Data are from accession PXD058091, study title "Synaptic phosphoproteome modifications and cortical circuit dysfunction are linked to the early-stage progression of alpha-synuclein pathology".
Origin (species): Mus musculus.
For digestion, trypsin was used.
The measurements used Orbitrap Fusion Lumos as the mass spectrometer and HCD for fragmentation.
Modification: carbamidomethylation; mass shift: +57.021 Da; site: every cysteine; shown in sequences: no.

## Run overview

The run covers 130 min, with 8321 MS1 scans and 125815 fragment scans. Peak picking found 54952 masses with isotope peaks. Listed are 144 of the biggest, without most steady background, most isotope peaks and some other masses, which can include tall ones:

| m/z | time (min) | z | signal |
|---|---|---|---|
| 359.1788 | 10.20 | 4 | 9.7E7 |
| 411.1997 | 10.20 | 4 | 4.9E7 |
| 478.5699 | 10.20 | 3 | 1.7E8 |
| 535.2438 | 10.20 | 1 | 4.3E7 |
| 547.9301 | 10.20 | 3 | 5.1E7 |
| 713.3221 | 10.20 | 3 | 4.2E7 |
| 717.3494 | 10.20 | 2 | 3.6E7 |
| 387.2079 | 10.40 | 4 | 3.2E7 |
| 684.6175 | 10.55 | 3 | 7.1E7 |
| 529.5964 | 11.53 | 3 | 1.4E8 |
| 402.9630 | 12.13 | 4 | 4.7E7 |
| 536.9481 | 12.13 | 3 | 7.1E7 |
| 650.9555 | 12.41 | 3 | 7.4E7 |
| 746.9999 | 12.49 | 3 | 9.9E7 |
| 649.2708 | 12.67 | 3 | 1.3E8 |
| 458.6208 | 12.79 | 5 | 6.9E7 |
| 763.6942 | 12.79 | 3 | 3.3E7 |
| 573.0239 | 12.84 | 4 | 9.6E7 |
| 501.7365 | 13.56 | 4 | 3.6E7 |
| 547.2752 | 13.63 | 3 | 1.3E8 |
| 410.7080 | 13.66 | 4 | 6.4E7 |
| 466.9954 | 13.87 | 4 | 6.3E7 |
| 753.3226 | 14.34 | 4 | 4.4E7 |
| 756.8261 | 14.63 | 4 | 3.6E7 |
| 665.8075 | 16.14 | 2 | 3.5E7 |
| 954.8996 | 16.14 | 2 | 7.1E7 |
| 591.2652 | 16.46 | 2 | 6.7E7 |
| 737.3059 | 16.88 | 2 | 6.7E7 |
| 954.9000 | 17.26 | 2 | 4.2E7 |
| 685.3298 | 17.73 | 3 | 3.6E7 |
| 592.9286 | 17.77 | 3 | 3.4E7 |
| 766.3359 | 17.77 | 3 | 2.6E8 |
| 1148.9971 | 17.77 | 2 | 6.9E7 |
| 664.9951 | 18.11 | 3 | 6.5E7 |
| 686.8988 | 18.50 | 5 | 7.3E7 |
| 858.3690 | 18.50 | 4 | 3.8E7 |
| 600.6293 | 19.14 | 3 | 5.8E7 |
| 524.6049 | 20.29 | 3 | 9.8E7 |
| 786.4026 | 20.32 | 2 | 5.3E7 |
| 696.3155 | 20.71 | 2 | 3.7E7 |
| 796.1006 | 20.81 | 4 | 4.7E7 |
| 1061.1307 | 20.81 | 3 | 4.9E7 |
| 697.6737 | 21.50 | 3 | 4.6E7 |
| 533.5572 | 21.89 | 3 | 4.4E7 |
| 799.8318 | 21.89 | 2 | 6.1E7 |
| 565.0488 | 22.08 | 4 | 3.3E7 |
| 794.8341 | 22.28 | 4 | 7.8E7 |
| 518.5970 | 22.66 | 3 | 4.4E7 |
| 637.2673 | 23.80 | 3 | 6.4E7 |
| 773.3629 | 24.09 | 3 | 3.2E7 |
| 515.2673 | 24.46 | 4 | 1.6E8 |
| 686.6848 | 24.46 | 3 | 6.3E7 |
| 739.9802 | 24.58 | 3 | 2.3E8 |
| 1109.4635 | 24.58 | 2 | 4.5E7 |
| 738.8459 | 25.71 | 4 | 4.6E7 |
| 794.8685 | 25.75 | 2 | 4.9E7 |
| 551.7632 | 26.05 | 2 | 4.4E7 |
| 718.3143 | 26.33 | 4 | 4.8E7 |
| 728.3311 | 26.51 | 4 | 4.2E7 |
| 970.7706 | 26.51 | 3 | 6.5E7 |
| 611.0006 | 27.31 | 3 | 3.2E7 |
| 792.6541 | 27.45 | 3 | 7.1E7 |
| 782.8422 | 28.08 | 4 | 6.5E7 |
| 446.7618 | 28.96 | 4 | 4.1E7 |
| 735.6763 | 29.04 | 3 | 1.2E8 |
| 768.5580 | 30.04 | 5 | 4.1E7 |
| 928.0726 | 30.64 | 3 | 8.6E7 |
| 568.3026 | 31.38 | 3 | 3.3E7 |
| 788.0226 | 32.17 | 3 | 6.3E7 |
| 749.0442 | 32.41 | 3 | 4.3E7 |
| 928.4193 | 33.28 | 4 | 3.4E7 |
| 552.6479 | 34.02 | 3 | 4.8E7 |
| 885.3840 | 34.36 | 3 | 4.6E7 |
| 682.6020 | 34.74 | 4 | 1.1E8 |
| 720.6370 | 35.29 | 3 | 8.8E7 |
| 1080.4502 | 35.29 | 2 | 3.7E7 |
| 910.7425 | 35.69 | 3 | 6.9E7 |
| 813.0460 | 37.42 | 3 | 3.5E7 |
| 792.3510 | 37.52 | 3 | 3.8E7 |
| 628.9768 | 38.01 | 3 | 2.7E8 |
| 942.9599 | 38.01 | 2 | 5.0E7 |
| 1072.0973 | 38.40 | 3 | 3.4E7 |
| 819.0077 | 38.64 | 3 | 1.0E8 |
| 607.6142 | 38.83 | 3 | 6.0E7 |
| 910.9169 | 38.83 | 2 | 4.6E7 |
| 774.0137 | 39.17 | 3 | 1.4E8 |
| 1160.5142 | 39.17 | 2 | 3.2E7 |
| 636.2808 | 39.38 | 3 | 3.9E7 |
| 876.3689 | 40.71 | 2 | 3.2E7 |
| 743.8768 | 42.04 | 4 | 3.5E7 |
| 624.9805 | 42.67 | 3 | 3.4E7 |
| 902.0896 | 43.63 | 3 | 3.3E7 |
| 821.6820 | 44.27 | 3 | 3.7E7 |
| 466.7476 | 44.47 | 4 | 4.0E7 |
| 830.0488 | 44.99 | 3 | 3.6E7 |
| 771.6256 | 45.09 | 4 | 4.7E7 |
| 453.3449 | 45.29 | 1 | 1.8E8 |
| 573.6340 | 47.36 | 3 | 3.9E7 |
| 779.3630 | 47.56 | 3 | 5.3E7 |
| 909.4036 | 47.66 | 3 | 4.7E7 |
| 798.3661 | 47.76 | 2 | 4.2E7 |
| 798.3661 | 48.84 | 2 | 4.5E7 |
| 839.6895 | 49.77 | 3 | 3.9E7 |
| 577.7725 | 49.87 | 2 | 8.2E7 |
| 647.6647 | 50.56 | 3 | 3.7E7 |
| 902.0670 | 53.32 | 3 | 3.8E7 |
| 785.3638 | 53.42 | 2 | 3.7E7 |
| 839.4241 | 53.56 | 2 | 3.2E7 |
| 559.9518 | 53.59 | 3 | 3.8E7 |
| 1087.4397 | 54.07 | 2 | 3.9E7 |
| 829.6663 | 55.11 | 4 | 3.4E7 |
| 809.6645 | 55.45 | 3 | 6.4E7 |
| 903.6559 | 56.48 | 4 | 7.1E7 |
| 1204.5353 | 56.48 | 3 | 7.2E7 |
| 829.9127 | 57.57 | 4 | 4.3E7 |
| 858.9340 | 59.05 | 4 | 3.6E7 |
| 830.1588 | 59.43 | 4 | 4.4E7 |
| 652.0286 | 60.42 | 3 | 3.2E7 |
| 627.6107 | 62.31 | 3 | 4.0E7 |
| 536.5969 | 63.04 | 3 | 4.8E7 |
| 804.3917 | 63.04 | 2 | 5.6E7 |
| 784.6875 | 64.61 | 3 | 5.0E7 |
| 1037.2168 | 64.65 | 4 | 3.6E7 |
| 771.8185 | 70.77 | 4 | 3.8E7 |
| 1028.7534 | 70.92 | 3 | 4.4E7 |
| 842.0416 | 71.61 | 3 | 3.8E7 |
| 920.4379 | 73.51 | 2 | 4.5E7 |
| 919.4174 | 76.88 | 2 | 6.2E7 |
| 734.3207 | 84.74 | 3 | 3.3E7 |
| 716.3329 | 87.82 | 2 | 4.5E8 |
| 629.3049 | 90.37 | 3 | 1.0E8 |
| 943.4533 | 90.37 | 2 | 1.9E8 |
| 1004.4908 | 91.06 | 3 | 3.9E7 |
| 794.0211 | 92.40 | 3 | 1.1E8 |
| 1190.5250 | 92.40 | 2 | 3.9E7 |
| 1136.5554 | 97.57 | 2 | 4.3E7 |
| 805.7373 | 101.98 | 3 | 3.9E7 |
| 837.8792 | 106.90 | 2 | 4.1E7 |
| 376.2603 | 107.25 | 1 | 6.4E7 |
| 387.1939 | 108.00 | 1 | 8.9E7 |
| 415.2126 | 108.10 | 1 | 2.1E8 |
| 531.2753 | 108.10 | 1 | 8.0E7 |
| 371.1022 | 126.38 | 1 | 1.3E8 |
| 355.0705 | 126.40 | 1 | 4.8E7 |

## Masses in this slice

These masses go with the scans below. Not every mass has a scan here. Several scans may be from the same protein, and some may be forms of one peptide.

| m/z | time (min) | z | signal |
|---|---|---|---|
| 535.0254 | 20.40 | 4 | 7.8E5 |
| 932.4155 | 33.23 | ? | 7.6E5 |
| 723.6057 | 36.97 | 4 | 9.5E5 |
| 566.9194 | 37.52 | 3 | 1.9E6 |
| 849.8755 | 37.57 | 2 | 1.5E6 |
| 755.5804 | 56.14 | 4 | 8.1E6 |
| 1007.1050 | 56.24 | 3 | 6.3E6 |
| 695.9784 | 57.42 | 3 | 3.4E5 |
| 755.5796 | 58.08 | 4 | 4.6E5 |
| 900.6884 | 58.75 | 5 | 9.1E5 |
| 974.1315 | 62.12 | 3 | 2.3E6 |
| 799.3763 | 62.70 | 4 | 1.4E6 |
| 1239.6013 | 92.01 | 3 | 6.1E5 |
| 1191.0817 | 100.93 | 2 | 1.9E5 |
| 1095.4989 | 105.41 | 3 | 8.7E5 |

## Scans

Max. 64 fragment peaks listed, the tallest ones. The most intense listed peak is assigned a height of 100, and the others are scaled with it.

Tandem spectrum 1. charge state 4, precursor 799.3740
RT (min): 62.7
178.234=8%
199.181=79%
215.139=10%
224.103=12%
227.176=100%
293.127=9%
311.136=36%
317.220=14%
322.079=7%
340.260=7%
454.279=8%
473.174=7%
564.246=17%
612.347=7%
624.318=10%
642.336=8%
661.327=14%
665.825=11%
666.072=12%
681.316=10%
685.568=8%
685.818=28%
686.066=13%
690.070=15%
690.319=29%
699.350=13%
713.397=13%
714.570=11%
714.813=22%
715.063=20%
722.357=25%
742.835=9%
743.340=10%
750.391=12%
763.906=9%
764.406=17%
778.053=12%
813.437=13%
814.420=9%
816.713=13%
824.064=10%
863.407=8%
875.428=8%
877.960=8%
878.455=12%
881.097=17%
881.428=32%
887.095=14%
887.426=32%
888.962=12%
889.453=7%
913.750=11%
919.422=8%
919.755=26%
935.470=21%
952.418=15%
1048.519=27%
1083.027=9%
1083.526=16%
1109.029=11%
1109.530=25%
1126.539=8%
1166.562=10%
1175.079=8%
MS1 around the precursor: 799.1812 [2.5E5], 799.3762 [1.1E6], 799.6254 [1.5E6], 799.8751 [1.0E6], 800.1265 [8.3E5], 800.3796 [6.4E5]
Ranking: {"LLLPGSS(ph)PSS(ph)PEDEVKDREGEVTASHGLK": "75%", "LLLPGS(ph)SPSS(ph)PEDEVKDREGEVTASHGLK": "20%"}
Same sequence; the site is what is uncertain.
Protein: Protein furry homolog (Fry, E9Q8I9)
Fragments explained for the leading candidate:
| m/z | ion |
|---|---|
| 227.176 | b2 |
| 199.181 | a2 |
| 1048.519 | y19^2 |
| 935.470 | y17^2 |
| 764.406 | y14^2 iso1 |
| 1083.526 | y20-H3PO4^2 iso1 |
| 952.418 | y26^3 |
| 317.220 | y3 |
| 713.397 | y7 |
| 813.437 | y15^2 |
| 699.350 | y19^3 |
| 878.455 | y16^2 iso1 |
| 763.906 | y14^2 |
| 1083.027 | y20-H3PO4^2 |
| 742.835 | y27^4 |
| 877.960 | y16^2 |
| 454.279 | y4 |
| 1126.539 | y21-H3PO4^2 |
| 1175.079 | y22-H3PO4^2 |
| 642.336 | y12^2 |
| 612.347 | y6 |
| 340.260 | b3 |

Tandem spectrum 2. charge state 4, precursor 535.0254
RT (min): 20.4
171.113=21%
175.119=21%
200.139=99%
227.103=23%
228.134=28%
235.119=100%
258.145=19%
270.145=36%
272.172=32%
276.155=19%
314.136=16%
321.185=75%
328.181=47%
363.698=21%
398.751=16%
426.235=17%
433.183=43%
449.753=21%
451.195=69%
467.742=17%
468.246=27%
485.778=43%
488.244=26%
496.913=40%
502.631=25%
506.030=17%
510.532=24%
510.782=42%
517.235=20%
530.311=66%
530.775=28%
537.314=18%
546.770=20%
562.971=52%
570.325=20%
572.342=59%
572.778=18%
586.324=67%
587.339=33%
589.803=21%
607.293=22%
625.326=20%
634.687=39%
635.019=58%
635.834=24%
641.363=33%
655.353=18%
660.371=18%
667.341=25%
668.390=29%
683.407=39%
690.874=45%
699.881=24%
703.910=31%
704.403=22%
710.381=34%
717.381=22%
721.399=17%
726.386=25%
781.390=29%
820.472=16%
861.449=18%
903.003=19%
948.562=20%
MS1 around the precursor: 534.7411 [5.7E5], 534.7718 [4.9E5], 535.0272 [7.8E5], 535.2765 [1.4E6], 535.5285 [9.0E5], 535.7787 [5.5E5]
Ranking: {"HPTDIRPPEQVKS(ph)PAKEK": "90%"}
Protein: Neurofilament heavy polypeptide (Nefh, P19246)
Peaks accounted for:
| m/z | ion |
|---|---|
| 235.119 | b2 |
| 321.185 | y6-H3PO4^2 |
| 451.195 | b4 |
| 572.342 | y5 |
| 562.971 | y14^3 |
| 690.874 | b12-H2O^2 |
| 433.183 | b4-H2O |
| 510.782 | prec-H3PO4^4 iso1 |
| 641.363 | y6-H3PO4 |
| 530.775 | prec-NH3^4 |
| 667.341 | y17^3 |
| 510.532 | prec-H3PO4^4 |
| 699.881 | b12^2 |
| 635.834 | b11^2 |
| 903.003 | y16-H3PO4^2 |
| 258.145 | y2-H2O |
| 276.155 | y2 |
| 660.371 | y12-H3PO4^2 |
| 426.235 | int. PAKE |
| 314.136 | int. PTD |

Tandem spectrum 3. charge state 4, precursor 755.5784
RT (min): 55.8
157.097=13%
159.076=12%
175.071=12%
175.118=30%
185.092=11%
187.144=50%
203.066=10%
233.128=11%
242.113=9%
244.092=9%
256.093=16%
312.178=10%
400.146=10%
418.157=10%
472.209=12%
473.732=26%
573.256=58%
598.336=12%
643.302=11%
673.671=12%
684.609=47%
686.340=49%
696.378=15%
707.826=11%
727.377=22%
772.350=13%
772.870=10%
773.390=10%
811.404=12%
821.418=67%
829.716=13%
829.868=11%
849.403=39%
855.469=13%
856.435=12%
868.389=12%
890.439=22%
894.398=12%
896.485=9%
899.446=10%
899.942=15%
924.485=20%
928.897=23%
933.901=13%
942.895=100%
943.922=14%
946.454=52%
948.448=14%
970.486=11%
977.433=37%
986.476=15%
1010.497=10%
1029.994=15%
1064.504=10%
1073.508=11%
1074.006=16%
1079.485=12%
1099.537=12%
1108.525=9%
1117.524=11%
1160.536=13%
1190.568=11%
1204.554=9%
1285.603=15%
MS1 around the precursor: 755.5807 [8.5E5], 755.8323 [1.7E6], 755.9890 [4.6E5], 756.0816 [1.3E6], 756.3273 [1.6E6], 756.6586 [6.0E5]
Ranking: {"ASDSGPSSSSSSSSS(ph)PPRTPFPYITCHR": "75%", "ASDSGPSSSSSSSS(ph)SPPRTPFPYITCHR": "20%"}
Same sequence; the site is what is uncertain.
Protein: Drebrin (Dbn1, Q9QXS6)
Fragments explained for the leading candidate:
| m/z | ion |
|---|---|
| 821.418 | y13^2 |
| 573.256 | y4 |
| 946.454 | y7 |
| 686.340 | y5 |
| 849.403 | y6 |
| 175.118 | y1 |
| 473.732 | y7^2 |
| 1074.006 | y19-H3PO4^2 iso1 |
| 256.093 | b3-H2O |
| 899.942 | y15-H3PO4^2 iso1 |
| 696.378 | int. PPRTPF |
| 1029.994 | y18-H3PO4^2 |
| 986.476 | y17-H3PO4^2 |
| 1160.536 | y21-H3PO4^2 |
| 159.076 | b2 |
| 472.209 | y3 |
| 1073.508 | y19-H3PO4^2 |
| 1190.568 | y9 |
| 312.178 | y2 |
| 400.146 | b5-H2O |
| 418.157 | b5 |
| 899.446 | y15-H3PO4^2 |
| 242.113 | int. SGP |

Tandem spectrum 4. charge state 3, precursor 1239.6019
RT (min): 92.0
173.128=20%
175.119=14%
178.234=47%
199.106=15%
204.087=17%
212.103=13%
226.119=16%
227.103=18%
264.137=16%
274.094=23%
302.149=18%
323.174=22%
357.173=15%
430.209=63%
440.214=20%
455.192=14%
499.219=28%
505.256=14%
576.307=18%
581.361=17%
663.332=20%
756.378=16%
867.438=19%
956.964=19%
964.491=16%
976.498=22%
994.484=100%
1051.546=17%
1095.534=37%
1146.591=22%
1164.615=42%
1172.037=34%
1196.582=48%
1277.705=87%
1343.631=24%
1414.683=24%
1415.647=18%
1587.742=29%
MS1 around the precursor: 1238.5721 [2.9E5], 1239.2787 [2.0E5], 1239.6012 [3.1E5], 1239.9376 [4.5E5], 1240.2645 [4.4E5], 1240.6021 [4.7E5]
Ranking: {"LPEKLGGSAES(ph)LIPGFQPTQGDAFTTPSFSAGTAEK": "50%", "LPEKLGGS(ph)AESLIPGFQPTQGDAFTTPSFSAGTAEK": "40%"}
Same sequence; the site is what is uncertain.
Protein: AP2-associated protein kinase 1 (Aak1, Q3UHJ0)
Fragments explained for the leading candidate:
| m/z | ion |
|---|---|
| 994.484 | y10 |
| 1277.705 | b13-H3PO4 |
| 430.209 | int. PGFQ |
| 1196.582 | y12 |
| 1164.615 | b12-H3PO4 |
| 1095.534 | y11 |
| 1343.631 | y13 |
| 1414.683 | y14 |
| 663.332 | y7 |
| 440.214 | y9-H2O^2 |
| 956.964 | y19^2 |
| 302.149 | int. PGF |
| 227.103 | int. PE |
| 576.307 | y6 |
| 1051.546 | b11-H3PO4 |
| 581.361 | b5 |
| 756.378 | b15-H2O^2 |
| 226.119 | int. QP |
| 964.491 | b10-H2O |
| 199.106 | int. PT |
| 505.256 | y5 |

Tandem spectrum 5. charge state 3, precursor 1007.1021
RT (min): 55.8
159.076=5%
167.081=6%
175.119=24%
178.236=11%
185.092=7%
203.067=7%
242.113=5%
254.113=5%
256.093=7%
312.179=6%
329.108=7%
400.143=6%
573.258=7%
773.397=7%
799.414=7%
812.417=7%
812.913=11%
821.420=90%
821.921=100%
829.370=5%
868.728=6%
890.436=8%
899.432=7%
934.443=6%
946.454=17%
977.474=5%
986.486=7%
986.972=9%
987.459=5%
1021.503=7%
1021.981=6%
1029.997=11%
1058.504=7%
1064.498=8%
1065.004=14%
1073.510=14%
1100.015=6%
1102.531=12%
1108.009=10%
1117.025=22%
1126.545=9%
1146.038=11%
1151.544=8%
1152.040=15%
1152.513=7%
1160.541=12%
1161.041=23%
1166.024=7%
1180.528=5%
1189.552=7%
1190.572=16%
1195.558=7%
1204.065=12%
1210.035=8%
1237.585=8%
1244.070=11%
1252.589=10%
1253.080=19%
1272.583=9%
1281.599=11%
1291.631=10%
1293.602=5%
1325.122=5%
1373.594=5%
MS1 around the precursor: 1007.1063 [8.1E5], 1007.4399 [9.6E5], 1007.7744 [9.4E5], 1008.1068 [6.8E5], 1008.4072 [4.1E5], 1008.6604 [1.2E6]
Ranking: {"ASDSGPSSSSSSSSS(ph)PPRTPFPYITCHR": "70%", "ASDSGPSSSSSSSS(ph)SPPRTPFPYITCHR": "10%", "ASDSGPSSSSSS(ph)SSSPPRTPFPYITCHR": "5%", "ASDSGPSSSSSSS(ph)SSPPRTPFPYITCHR": "5%"}
Same sequence; the site is what is uncertain.
Protein: Drebrin (Dbn1, Q9QXS6)
Fragments explained for the leading candidate:
| m/z | ion |
|---|---|
| 821.921 | y13^2 iso1 |
| 821.420 | y13^2 |
| 175.119 | y1 |
| 1161.041 | y21-H3PO4^2 iso1 |
| 1117.025 | y20-H3PO4^2 |
| 1253.080 | y23-H3PO4^2 iso1 |
| 946.454 | y7 |
| 1190.572 | y9 |
| 1073.510 | y19-H3PO4^2 |
| 1204.065 | y22-H3PO4^2 |
| 1160.541 | y21-H3PO4^2 |
| 812.913 | y13-NH3^2 |
| 1029.997 | y18-H3PO4^2 |
| 1252.589 | y23-H3PO4^2 |
| 1291.631 | y10 |
| 256.093 | b3-H2O |
| 899.432 | y15-H3PO4^2 |
| 185.092 | int. PS |
| 986.486 | y17-H3PO4^2 |
| 812.417 | y13-H2O^2 |
| 573.258 | y4 |
| 203.067 | int. SD |
| 1166.024 | y20^2 |
| 400.143 | b5-H2O |
| 167.081 | int. PS-H2O |
| 312.179 | y2 |
| 159.076 | b2 |
| 1373.594 | y25^2 |
| 242.113 | int. SGP |

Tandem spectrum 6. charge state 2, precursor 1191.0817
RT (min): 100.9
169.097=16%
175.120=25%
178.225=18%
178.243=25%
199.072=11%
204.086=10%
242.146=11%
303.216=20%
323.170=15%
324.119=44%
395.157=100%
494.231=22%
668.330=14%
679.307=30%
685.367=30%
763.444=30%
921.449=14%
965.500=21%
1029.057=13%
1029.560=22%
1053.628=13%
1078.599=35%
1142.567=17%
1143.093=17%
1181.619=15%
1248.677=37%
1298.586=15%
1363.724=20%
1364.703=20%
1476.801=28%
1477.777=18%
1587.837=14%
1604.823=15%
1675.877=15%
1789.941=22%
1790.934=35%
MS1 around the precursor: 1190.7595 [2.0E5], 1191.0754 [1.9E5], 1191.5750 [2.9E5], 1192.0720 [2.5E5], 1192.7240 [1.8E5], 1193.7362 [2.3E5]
Ranking: {"(ac)-S(ph)DPAVNAQLDGIISDFEALKR": "99%"}
Protein: Isoform 3 of Septin-9 (Septin9, Q80UG5-3)
Peaks accounted for:
| m/z | ion |
|---|---|
| 395.157 | b4-H3PO4 |
| 324.119 | b3-H3PO4 |
| 1248.677 | y11 |
| 1078.599 | y9 |
| 1790.934 | y16 iso1 |
| 763.444 | y6 |
| 679.307 | b7-H3PO4 |
| 1476.801 | y13 |
| 175.120 | y1 |
| 1789.941 | y16 |
| 494.231 | b5-H3PO4 |
| 1029.560 | y19^2 iso1 |
| 965.500 | y8 |
| 303.216 | y2 |
| 1363.724 | y12 |
| 169.097 | int. PA |
| 1675.877 | y15 |
| 1587.837 | y14-NH3 |
| 1029.057 | y19^2 |

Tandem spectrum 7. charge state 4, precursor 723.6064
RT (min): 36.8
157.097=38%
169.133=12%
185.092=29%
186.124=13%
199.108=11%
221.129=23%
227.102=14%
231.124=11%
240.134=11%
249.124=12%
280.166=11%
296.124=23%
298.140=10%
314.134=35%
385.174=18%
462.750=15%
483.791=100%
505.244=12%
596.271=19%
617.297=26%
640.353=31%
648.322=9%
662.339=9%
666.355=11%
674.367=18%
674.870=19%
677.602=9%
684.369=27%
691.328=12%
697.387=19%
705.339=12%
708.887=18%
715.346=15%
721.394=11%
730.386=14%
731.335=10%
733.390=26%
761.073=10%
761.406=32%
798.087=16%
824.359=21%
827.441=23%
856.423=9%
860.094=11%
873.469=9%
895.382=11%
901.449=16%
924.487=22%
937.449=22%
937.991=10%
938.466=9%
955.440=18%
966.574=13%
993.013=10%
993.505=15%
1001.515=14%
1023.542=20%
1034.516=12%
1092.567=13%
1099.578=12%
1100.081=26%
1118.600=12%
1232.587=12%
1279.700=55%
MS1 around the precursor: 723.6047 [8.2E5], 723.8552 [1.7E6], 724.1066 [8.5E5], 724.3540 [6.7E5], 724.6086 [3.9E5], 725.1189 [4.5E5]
Ranking: {"SPEAQT(ph)PVQEEAKHPTDIRPPEQVK": "90%"}
Protein: Neurofilament heavy polypeptide (Nefh, P19246)
Peaks accounted for:
| m/z | ion |
|---|---|
| 483.791 | y8^2 |
| 1279.700 | y11 |
| 157.097 | a2 |
| 314.134 | b3 |
| 640.353 | y11^2 |
| 185.092 | b2 |
| 1100.081 | y19^2 iso1 |
| 733.390 | y19^3 |
| 296.124 | b3-H2O |
| 596.271 | b6-H3PO4 |
| 697.387 | y6 |
| 708.887 | y12^2 |
| 385.174 | b4 |
| 227.102 | int. PE |
| 1001.515 | y17^2 |
| 966.574 | y8 |
| 1099.578 | y19^2 |
| 860.094 | y22^3 |
| 199.108 | int. PT |
| 993.013 | y17-NH3^2 |
| 298.140 | int. PEA |

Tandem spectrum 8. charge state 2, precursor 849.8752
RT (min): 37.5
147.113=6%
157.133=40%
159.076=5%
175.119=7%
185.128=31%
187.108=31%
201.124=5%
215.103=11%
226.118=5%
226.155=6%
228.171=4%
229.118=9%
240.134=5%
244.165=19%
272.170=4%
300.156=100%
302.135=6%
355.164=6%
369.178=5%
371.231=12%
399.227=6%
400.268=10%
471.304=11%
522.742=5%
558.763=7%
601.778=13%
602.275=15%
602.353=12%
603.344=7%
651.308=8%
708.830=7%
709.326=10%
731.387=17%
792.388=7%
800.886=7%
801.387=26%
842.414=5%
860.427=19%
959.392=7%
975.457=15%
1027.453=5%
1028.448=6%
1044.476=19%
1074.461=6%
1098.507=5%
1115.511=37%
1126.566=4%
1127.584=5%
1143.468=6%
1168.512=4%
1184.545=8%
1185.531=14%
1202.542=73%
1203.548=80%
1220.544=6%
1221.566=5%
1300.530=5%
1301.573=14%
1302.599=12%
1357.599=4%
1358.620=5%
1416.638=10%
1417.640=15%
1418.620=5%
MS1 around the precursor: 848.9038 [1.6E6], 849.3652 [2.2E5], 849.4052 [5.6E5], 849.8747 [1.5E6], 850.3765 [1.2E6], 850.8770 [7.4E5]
Ranking: {"ALDVSAS(ph)DEEMARPK": "99%"}
Protein: Acylamino-acid-releasing enzyme (Apeh, Q8R146)
Peaks accounted for:
| m/z | ion |
|---|---|
| 300.156 | b3 |
| 1203.548 | y11-H3PO4 iso1 |
| 1202.542 | y11-H3PO4 |
| 157.133 | a2 |
| 1115.511 | y10-H3PO4 |
| 187.108 | int. VS |
| 185.128 | b2 |
| 244.165 | y2 |
| 1044.476 | y9-H3PO4 |
| 860.427 | y7 |
| 731.387 | y6 |
| 1417.640 | y13-H3PO4 iso1 |
| 975.457 | y8 |
| 602.275 | y11-H3PO4^2 iso1 |
| 601.778 | y11-H3PO4^2 |
| 602.353 | y5 |
| 371.231 | a4 |
| 471.304 | y4 |
| 215.103 | int. DV |
| 1416.638 | y13-H3PO4 |
| 709.326 | y13-H3PO4^2 iso1 |
| 400.268 | y3 |
| 229.118 | int. LD |
| 651.308 | y12-H3PO4^2 |
| 800.886 | prec-H3PO4^2 |
| 708.830 | y13-H3PO4^2 |
| 302.135 | int. DVS |
| 147.113 | y1 |
| 226.155 | y2-H2O |
| 399.227 | b4 |
| 842.414 | y7-H2O |
| 201.124 | int. LD-CO |
| 522.742 | y9-H3PO4^2 |
| 1300.530 | y11 |
| 159.076 | int. SA |
| 1357.599 | b13-H3PO4 |

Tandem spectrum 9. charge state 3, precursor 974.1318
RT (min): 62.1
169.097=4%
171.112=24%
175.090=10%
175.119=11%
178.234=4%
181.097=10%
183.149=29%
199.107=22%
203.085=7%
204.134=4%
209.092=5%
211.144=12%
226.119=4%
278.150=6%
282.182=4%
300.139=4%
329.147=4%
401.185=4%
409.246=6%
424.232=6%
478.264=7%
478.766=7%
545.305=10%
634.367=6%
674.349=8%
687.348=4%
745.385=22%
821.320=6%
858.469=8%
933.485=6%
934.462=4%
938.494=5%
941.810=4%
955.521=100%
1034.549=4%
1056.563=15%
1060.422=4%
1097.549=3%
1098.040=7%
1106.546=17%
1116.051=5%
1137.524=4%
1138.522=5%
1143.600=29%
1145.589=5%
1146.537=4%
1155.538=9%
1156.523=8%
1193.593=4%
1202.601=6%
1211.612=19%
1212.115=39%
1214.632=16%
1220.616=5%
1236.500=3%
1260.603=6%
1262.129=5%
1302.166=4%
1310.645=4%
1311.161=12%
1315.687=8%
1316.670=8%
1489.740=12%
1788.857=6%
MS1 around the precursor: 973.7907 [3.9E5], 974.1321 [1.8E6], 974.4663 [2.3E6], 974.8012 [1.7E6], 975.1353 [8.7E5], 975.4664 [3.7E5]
Ranking: {"MAPTPIPTRS(ph)PSDSSTASTPIAEQIER": "80%", "MAPTPIPT(ph)RSPSDSSTASTPIAEQIER": "15%"}
Same sequence; the site is what is uncertain.
Protein: Drebrin (Dbn1, Q9QXS6)
Fragments explained for the leading candidate:
| m/z | ion |
|---|---|
| 955.521 | y8 |
| 1212.115 | y23-H3PO4^2 iso1 |
| 1143.600 | y10 |
| 183.149 | int. PI-CO |
| 171.112 | int. PT-CO |
| 745.385 | y6 |
| 199.107 | int. PT |
| 1211.612 | y23-H3PO4^2 |
| 1106.546 | y21-H3PO4^2 |
| 1214.632 | y11 |
| 1056.563 | y9 |
| 1489.740 | y14 |
| 211.144 | int. PI |
| 175.119 | y1 |
| 181.097 | int. PT-H2O |
| 175.090 | a2 |
| 545.305 | y4 |
| 1155.538 | y21^2 |
| 674.349 | y5 |
| 858.469 | y7 |
| 1315.687 | y12 |
| 478.766 | y8^2 iso1 |
| 478.264 | y8^2 |
| 203.085 | b2 |
| 409.246 | int. PTPI |
| 1788.857 | y17 |
| 1260.603 | y23^2 |
| 938.494 | y8-NH3 |
| 1262.129 | y24-H3PO4^2 |
| 1146.537 | y21-H2O^2 |
| 282.182 | int. PIA |
| 169.097 | int. AP |
| 329.147 | int. AEQ |
| 300.139 | b3 |
| 1034.549 | b10-H3PO4 |
| 401.185 | b4 |

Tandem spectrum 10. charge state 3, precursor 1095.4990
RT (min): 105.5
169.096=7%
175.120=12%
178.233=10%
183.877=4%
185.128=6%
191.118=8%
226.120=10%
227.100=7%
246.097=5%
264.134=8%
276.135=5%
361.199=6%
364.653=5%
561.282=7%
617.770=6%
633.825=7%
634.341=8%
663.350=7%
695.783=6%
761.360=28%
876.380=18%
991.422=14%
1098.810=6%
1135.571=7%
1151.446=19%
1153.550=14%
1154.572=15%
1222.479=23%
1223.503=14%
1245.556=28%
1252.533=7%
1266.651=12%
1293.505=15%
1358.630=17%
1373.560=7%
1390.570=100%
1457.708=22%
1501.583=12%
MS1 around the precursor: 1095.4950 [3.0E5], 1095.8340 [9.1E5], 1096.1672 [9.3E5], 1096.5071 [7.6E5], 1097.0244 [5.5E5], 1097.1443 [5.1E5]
Ranking: {"GVS(ph)PPPSPFFSAILAAFQPAACDDAEEAWR": "45%", "GVSPPPS(ph)PFFSAILAAFQPAACDDAEEAWR": "35%", "GVSPPPSPFFS(ph)AILAAFQPAACDDAEEAWR": "10%"}
Same sequence; the site is what is uncertain.
Protein: Protein furry homolog (Fry, E9Q8I9)
Fragments explained for the leading candidate:
| m/z | ion |
|---|---|
| 1390.570 | y12 |
| 761.360 | y6 |
| 1222.479 | y10 |
| 1151.446 | y9 |
| 876.380 | y7 |
| 1293.505 | y11 |
| 991.422 | y8 |
| 1266.651 | b13-H3PO4 |
| 1501.583 | y13-NH3 |
| 175.120 | y1 |
| 226.120 | b3-H3PO4 |
| 561.282 | y4 |
| 1373.560 | y12-NH3 |
| 663.350 | int. PFFSAI |
| 169.096 | int. PA |
| 695.783 | y12^2 |
| 361.199 | y2 |
| 185.128 | int. AI |
| 276.135 | int. FQ |

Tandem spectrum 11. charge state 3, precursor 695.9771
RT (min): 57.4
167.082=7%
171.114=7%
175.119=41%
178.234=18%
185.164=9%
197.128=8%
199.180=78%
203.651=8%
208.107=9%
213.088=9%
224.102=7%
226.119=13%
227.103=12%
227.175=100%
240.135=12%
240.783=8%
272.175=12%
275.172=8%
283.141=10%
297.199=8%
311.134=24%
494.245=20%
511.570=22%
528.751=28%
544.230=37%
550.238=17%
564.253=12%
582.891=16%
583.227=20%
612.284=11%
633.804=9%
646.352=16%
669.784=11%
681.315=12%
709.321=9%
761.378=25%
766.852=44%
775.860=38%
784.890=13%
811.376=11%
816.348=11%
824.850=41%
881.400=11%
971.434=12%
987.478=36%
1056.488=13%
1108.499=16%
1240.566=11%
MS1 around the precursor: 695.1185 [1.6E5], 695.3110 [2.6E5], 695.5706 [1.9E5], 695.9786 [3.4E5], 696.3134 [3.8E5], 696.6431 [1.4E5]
Ranking: {"LLLPGSS(ph)PSS(ph)PEDEVKDR": "65%", "LLLPGS(ph)SPSS(ph)PEDEVKDR": "25%"}
Same sequence; the site is what is uncertain.
Protein: Protein furry homolog (Fry, E9Q8I9)
Fragments explained for the leading candidate:
| m/z | ion |
|---|---|
| 227.175 | b2 |
| 199.180 | a2 |
| 175.119 | y1 |
| 824.850 | y15-H3PO4^2 |
| 987.478 | y8 |
| 528.751 | y9-H3PO4^2 |
| 761.378 | y6 |
| 583.227 | y15^3 iso1 |
| 494.245 | y8^2 |
| 646.352 | y5 |
| 582.891 | y15^3 |
| 1056.488 | y9-H3PO4 |
| 227.103 | int. PE |
| 669.784 | y11^2 |

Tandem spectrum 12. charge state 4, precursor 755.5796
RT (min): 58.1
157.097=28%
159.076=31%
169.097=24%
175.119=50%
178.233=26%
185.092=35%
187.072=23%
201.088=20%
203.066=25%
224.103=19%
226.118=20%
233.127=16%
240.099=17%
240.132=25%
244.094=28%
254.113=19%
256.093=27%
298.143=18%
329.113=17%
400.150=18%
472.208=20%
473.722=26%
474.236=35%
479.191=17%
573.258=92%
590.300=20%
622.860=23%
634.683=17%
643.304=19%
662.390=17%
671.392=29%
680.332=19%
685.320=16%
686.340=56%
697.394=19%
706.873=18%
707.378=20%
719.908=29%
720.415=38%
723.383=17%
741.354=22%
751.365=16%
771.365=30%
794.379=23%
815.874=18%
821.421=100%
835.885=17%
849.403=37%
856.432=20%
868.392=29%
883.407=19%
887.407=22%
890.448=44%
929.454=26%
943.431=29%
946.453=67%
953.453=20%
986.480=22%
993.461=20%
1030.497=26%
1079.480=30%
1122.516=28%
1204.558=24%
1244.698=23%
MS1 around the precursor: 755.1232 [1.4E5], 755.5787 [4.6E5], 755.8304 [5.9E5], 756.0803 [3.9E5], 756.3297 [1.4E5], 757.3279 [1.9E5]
Ranking: {"ASDSGPSSSSSSSSS(ph)PPRTPFPYITCHR": "40%", "ASDSGPSSSSSSS(ph)SSPPRTPFPYITCHR": "15%", "ASDSGPSSSSSS(ph)SSSPPRTPFPYITCHR": "15%", "ASDSGPSSSSSSSS(ph)SPPRTPFPYITCHR": "10%", "anything else": "20%"}
Same sequence; the site is what is uncertain.
Protein: Drebrin (Dbn1, Q9QXS6), if the peptide is right
Fragments explained for the leading candidate:
| m/z | ion |
|---|---|
| 821.421 | y13^2 |
| 573.258 | y4 |
| 946.453 | y7 |
| 686.340 | y5 |
| 175.119 | y1 |
| 849.403 | y6 |
| 159.076 | b2 |
| 256.093 | b3-H2O |
| 986.480 | y17-H3PO4^2 |
| 472.208 | y3 |
| 400.150 | b5-H2O |

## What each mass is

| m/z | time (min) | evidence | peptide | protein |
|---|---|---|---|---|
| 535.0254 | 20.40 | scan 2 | HPTDIRPPEQVKS(ph)PAKEK | Nefh |
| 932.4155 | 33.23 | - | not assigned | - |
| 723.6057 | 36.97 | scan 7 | SPEAQT(ph)PVQEEAKHPTDIRPPEQVK | Nefh |
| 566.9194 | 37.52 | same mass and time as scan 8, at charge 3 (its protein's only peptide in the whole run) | ALDVSAS(ph)DEEMARPK | Apeh (rests on one peptide) |
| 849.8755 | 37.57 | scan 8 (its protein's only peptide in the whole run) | ALDVSAS(ph)DEEMARPK | Apeh (rests on one peptide) |
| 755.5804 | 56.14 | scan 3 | ASDSGPSSSSSSSSS(ph)PPRTPFPYITCHR (site uncertain) | Dbn1 |
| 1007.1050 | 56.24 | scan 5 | ASDSGPSSSSSSSSS(ph)PPRTPFPYITCHR (site uncertain) | Dbn1 |
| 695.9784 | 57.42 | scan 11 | LLLPGSS(ph)PSS(ph)PEDEVKDR (site uncertain) | Fry |
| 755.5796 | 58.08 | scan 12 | ASDSGPSSSSSSSSS(ph)PPRTPFPYITCHR (only a guess) | Dbn1, if the peptide is right |
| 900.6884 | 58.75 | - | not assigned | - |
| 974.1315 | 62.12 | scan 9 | MAPTPIPTRS(ph)PSDSSTASTPIAEQIER (site uncertain) | Dbn1 |
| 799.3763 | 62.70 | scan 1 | LLLPGSS(ph)PSS(ph)PEDEVKDREGEVTASHGLK (site uncertain) | Fry |
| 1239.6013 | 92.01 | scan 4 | LPEKLGGSAES(ph)LIPGFQPTQGDAFTTPSFSAGTAEK (site uncertain) | Aak1 |
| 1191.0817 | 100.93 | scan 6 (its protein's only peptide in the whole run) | (ac)-S(ph)DPAVNAQLDGIISDFEALKR | Septin9 (rests on one peptide) |
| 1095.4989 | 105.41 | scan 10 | GVS(ph)PPPSPFFSAILAAFQPAACDDAEEAWR (site uncertain) | Fry |

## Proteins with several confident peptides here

- Scans 1, 10 and 11: 3 peptides of Protein furry homolog (Fry, E9Q8I9). These scans cover residues 1374-1402 and 2663-2692 of its 3020 residues.
- Scans 2 and 7: 2 peptides of Neurofilament heavy polypeptide (Nefh, P19246). These scans cover residues 834-864 of its 1090 residues.
- Scans 3, 5 and 9: 2 peptides of Drebrin (Dbn1, Q9QXS6). These scans cover residues 330-357 and 376-402 of its 706 residues. Scan 12 may belong here too.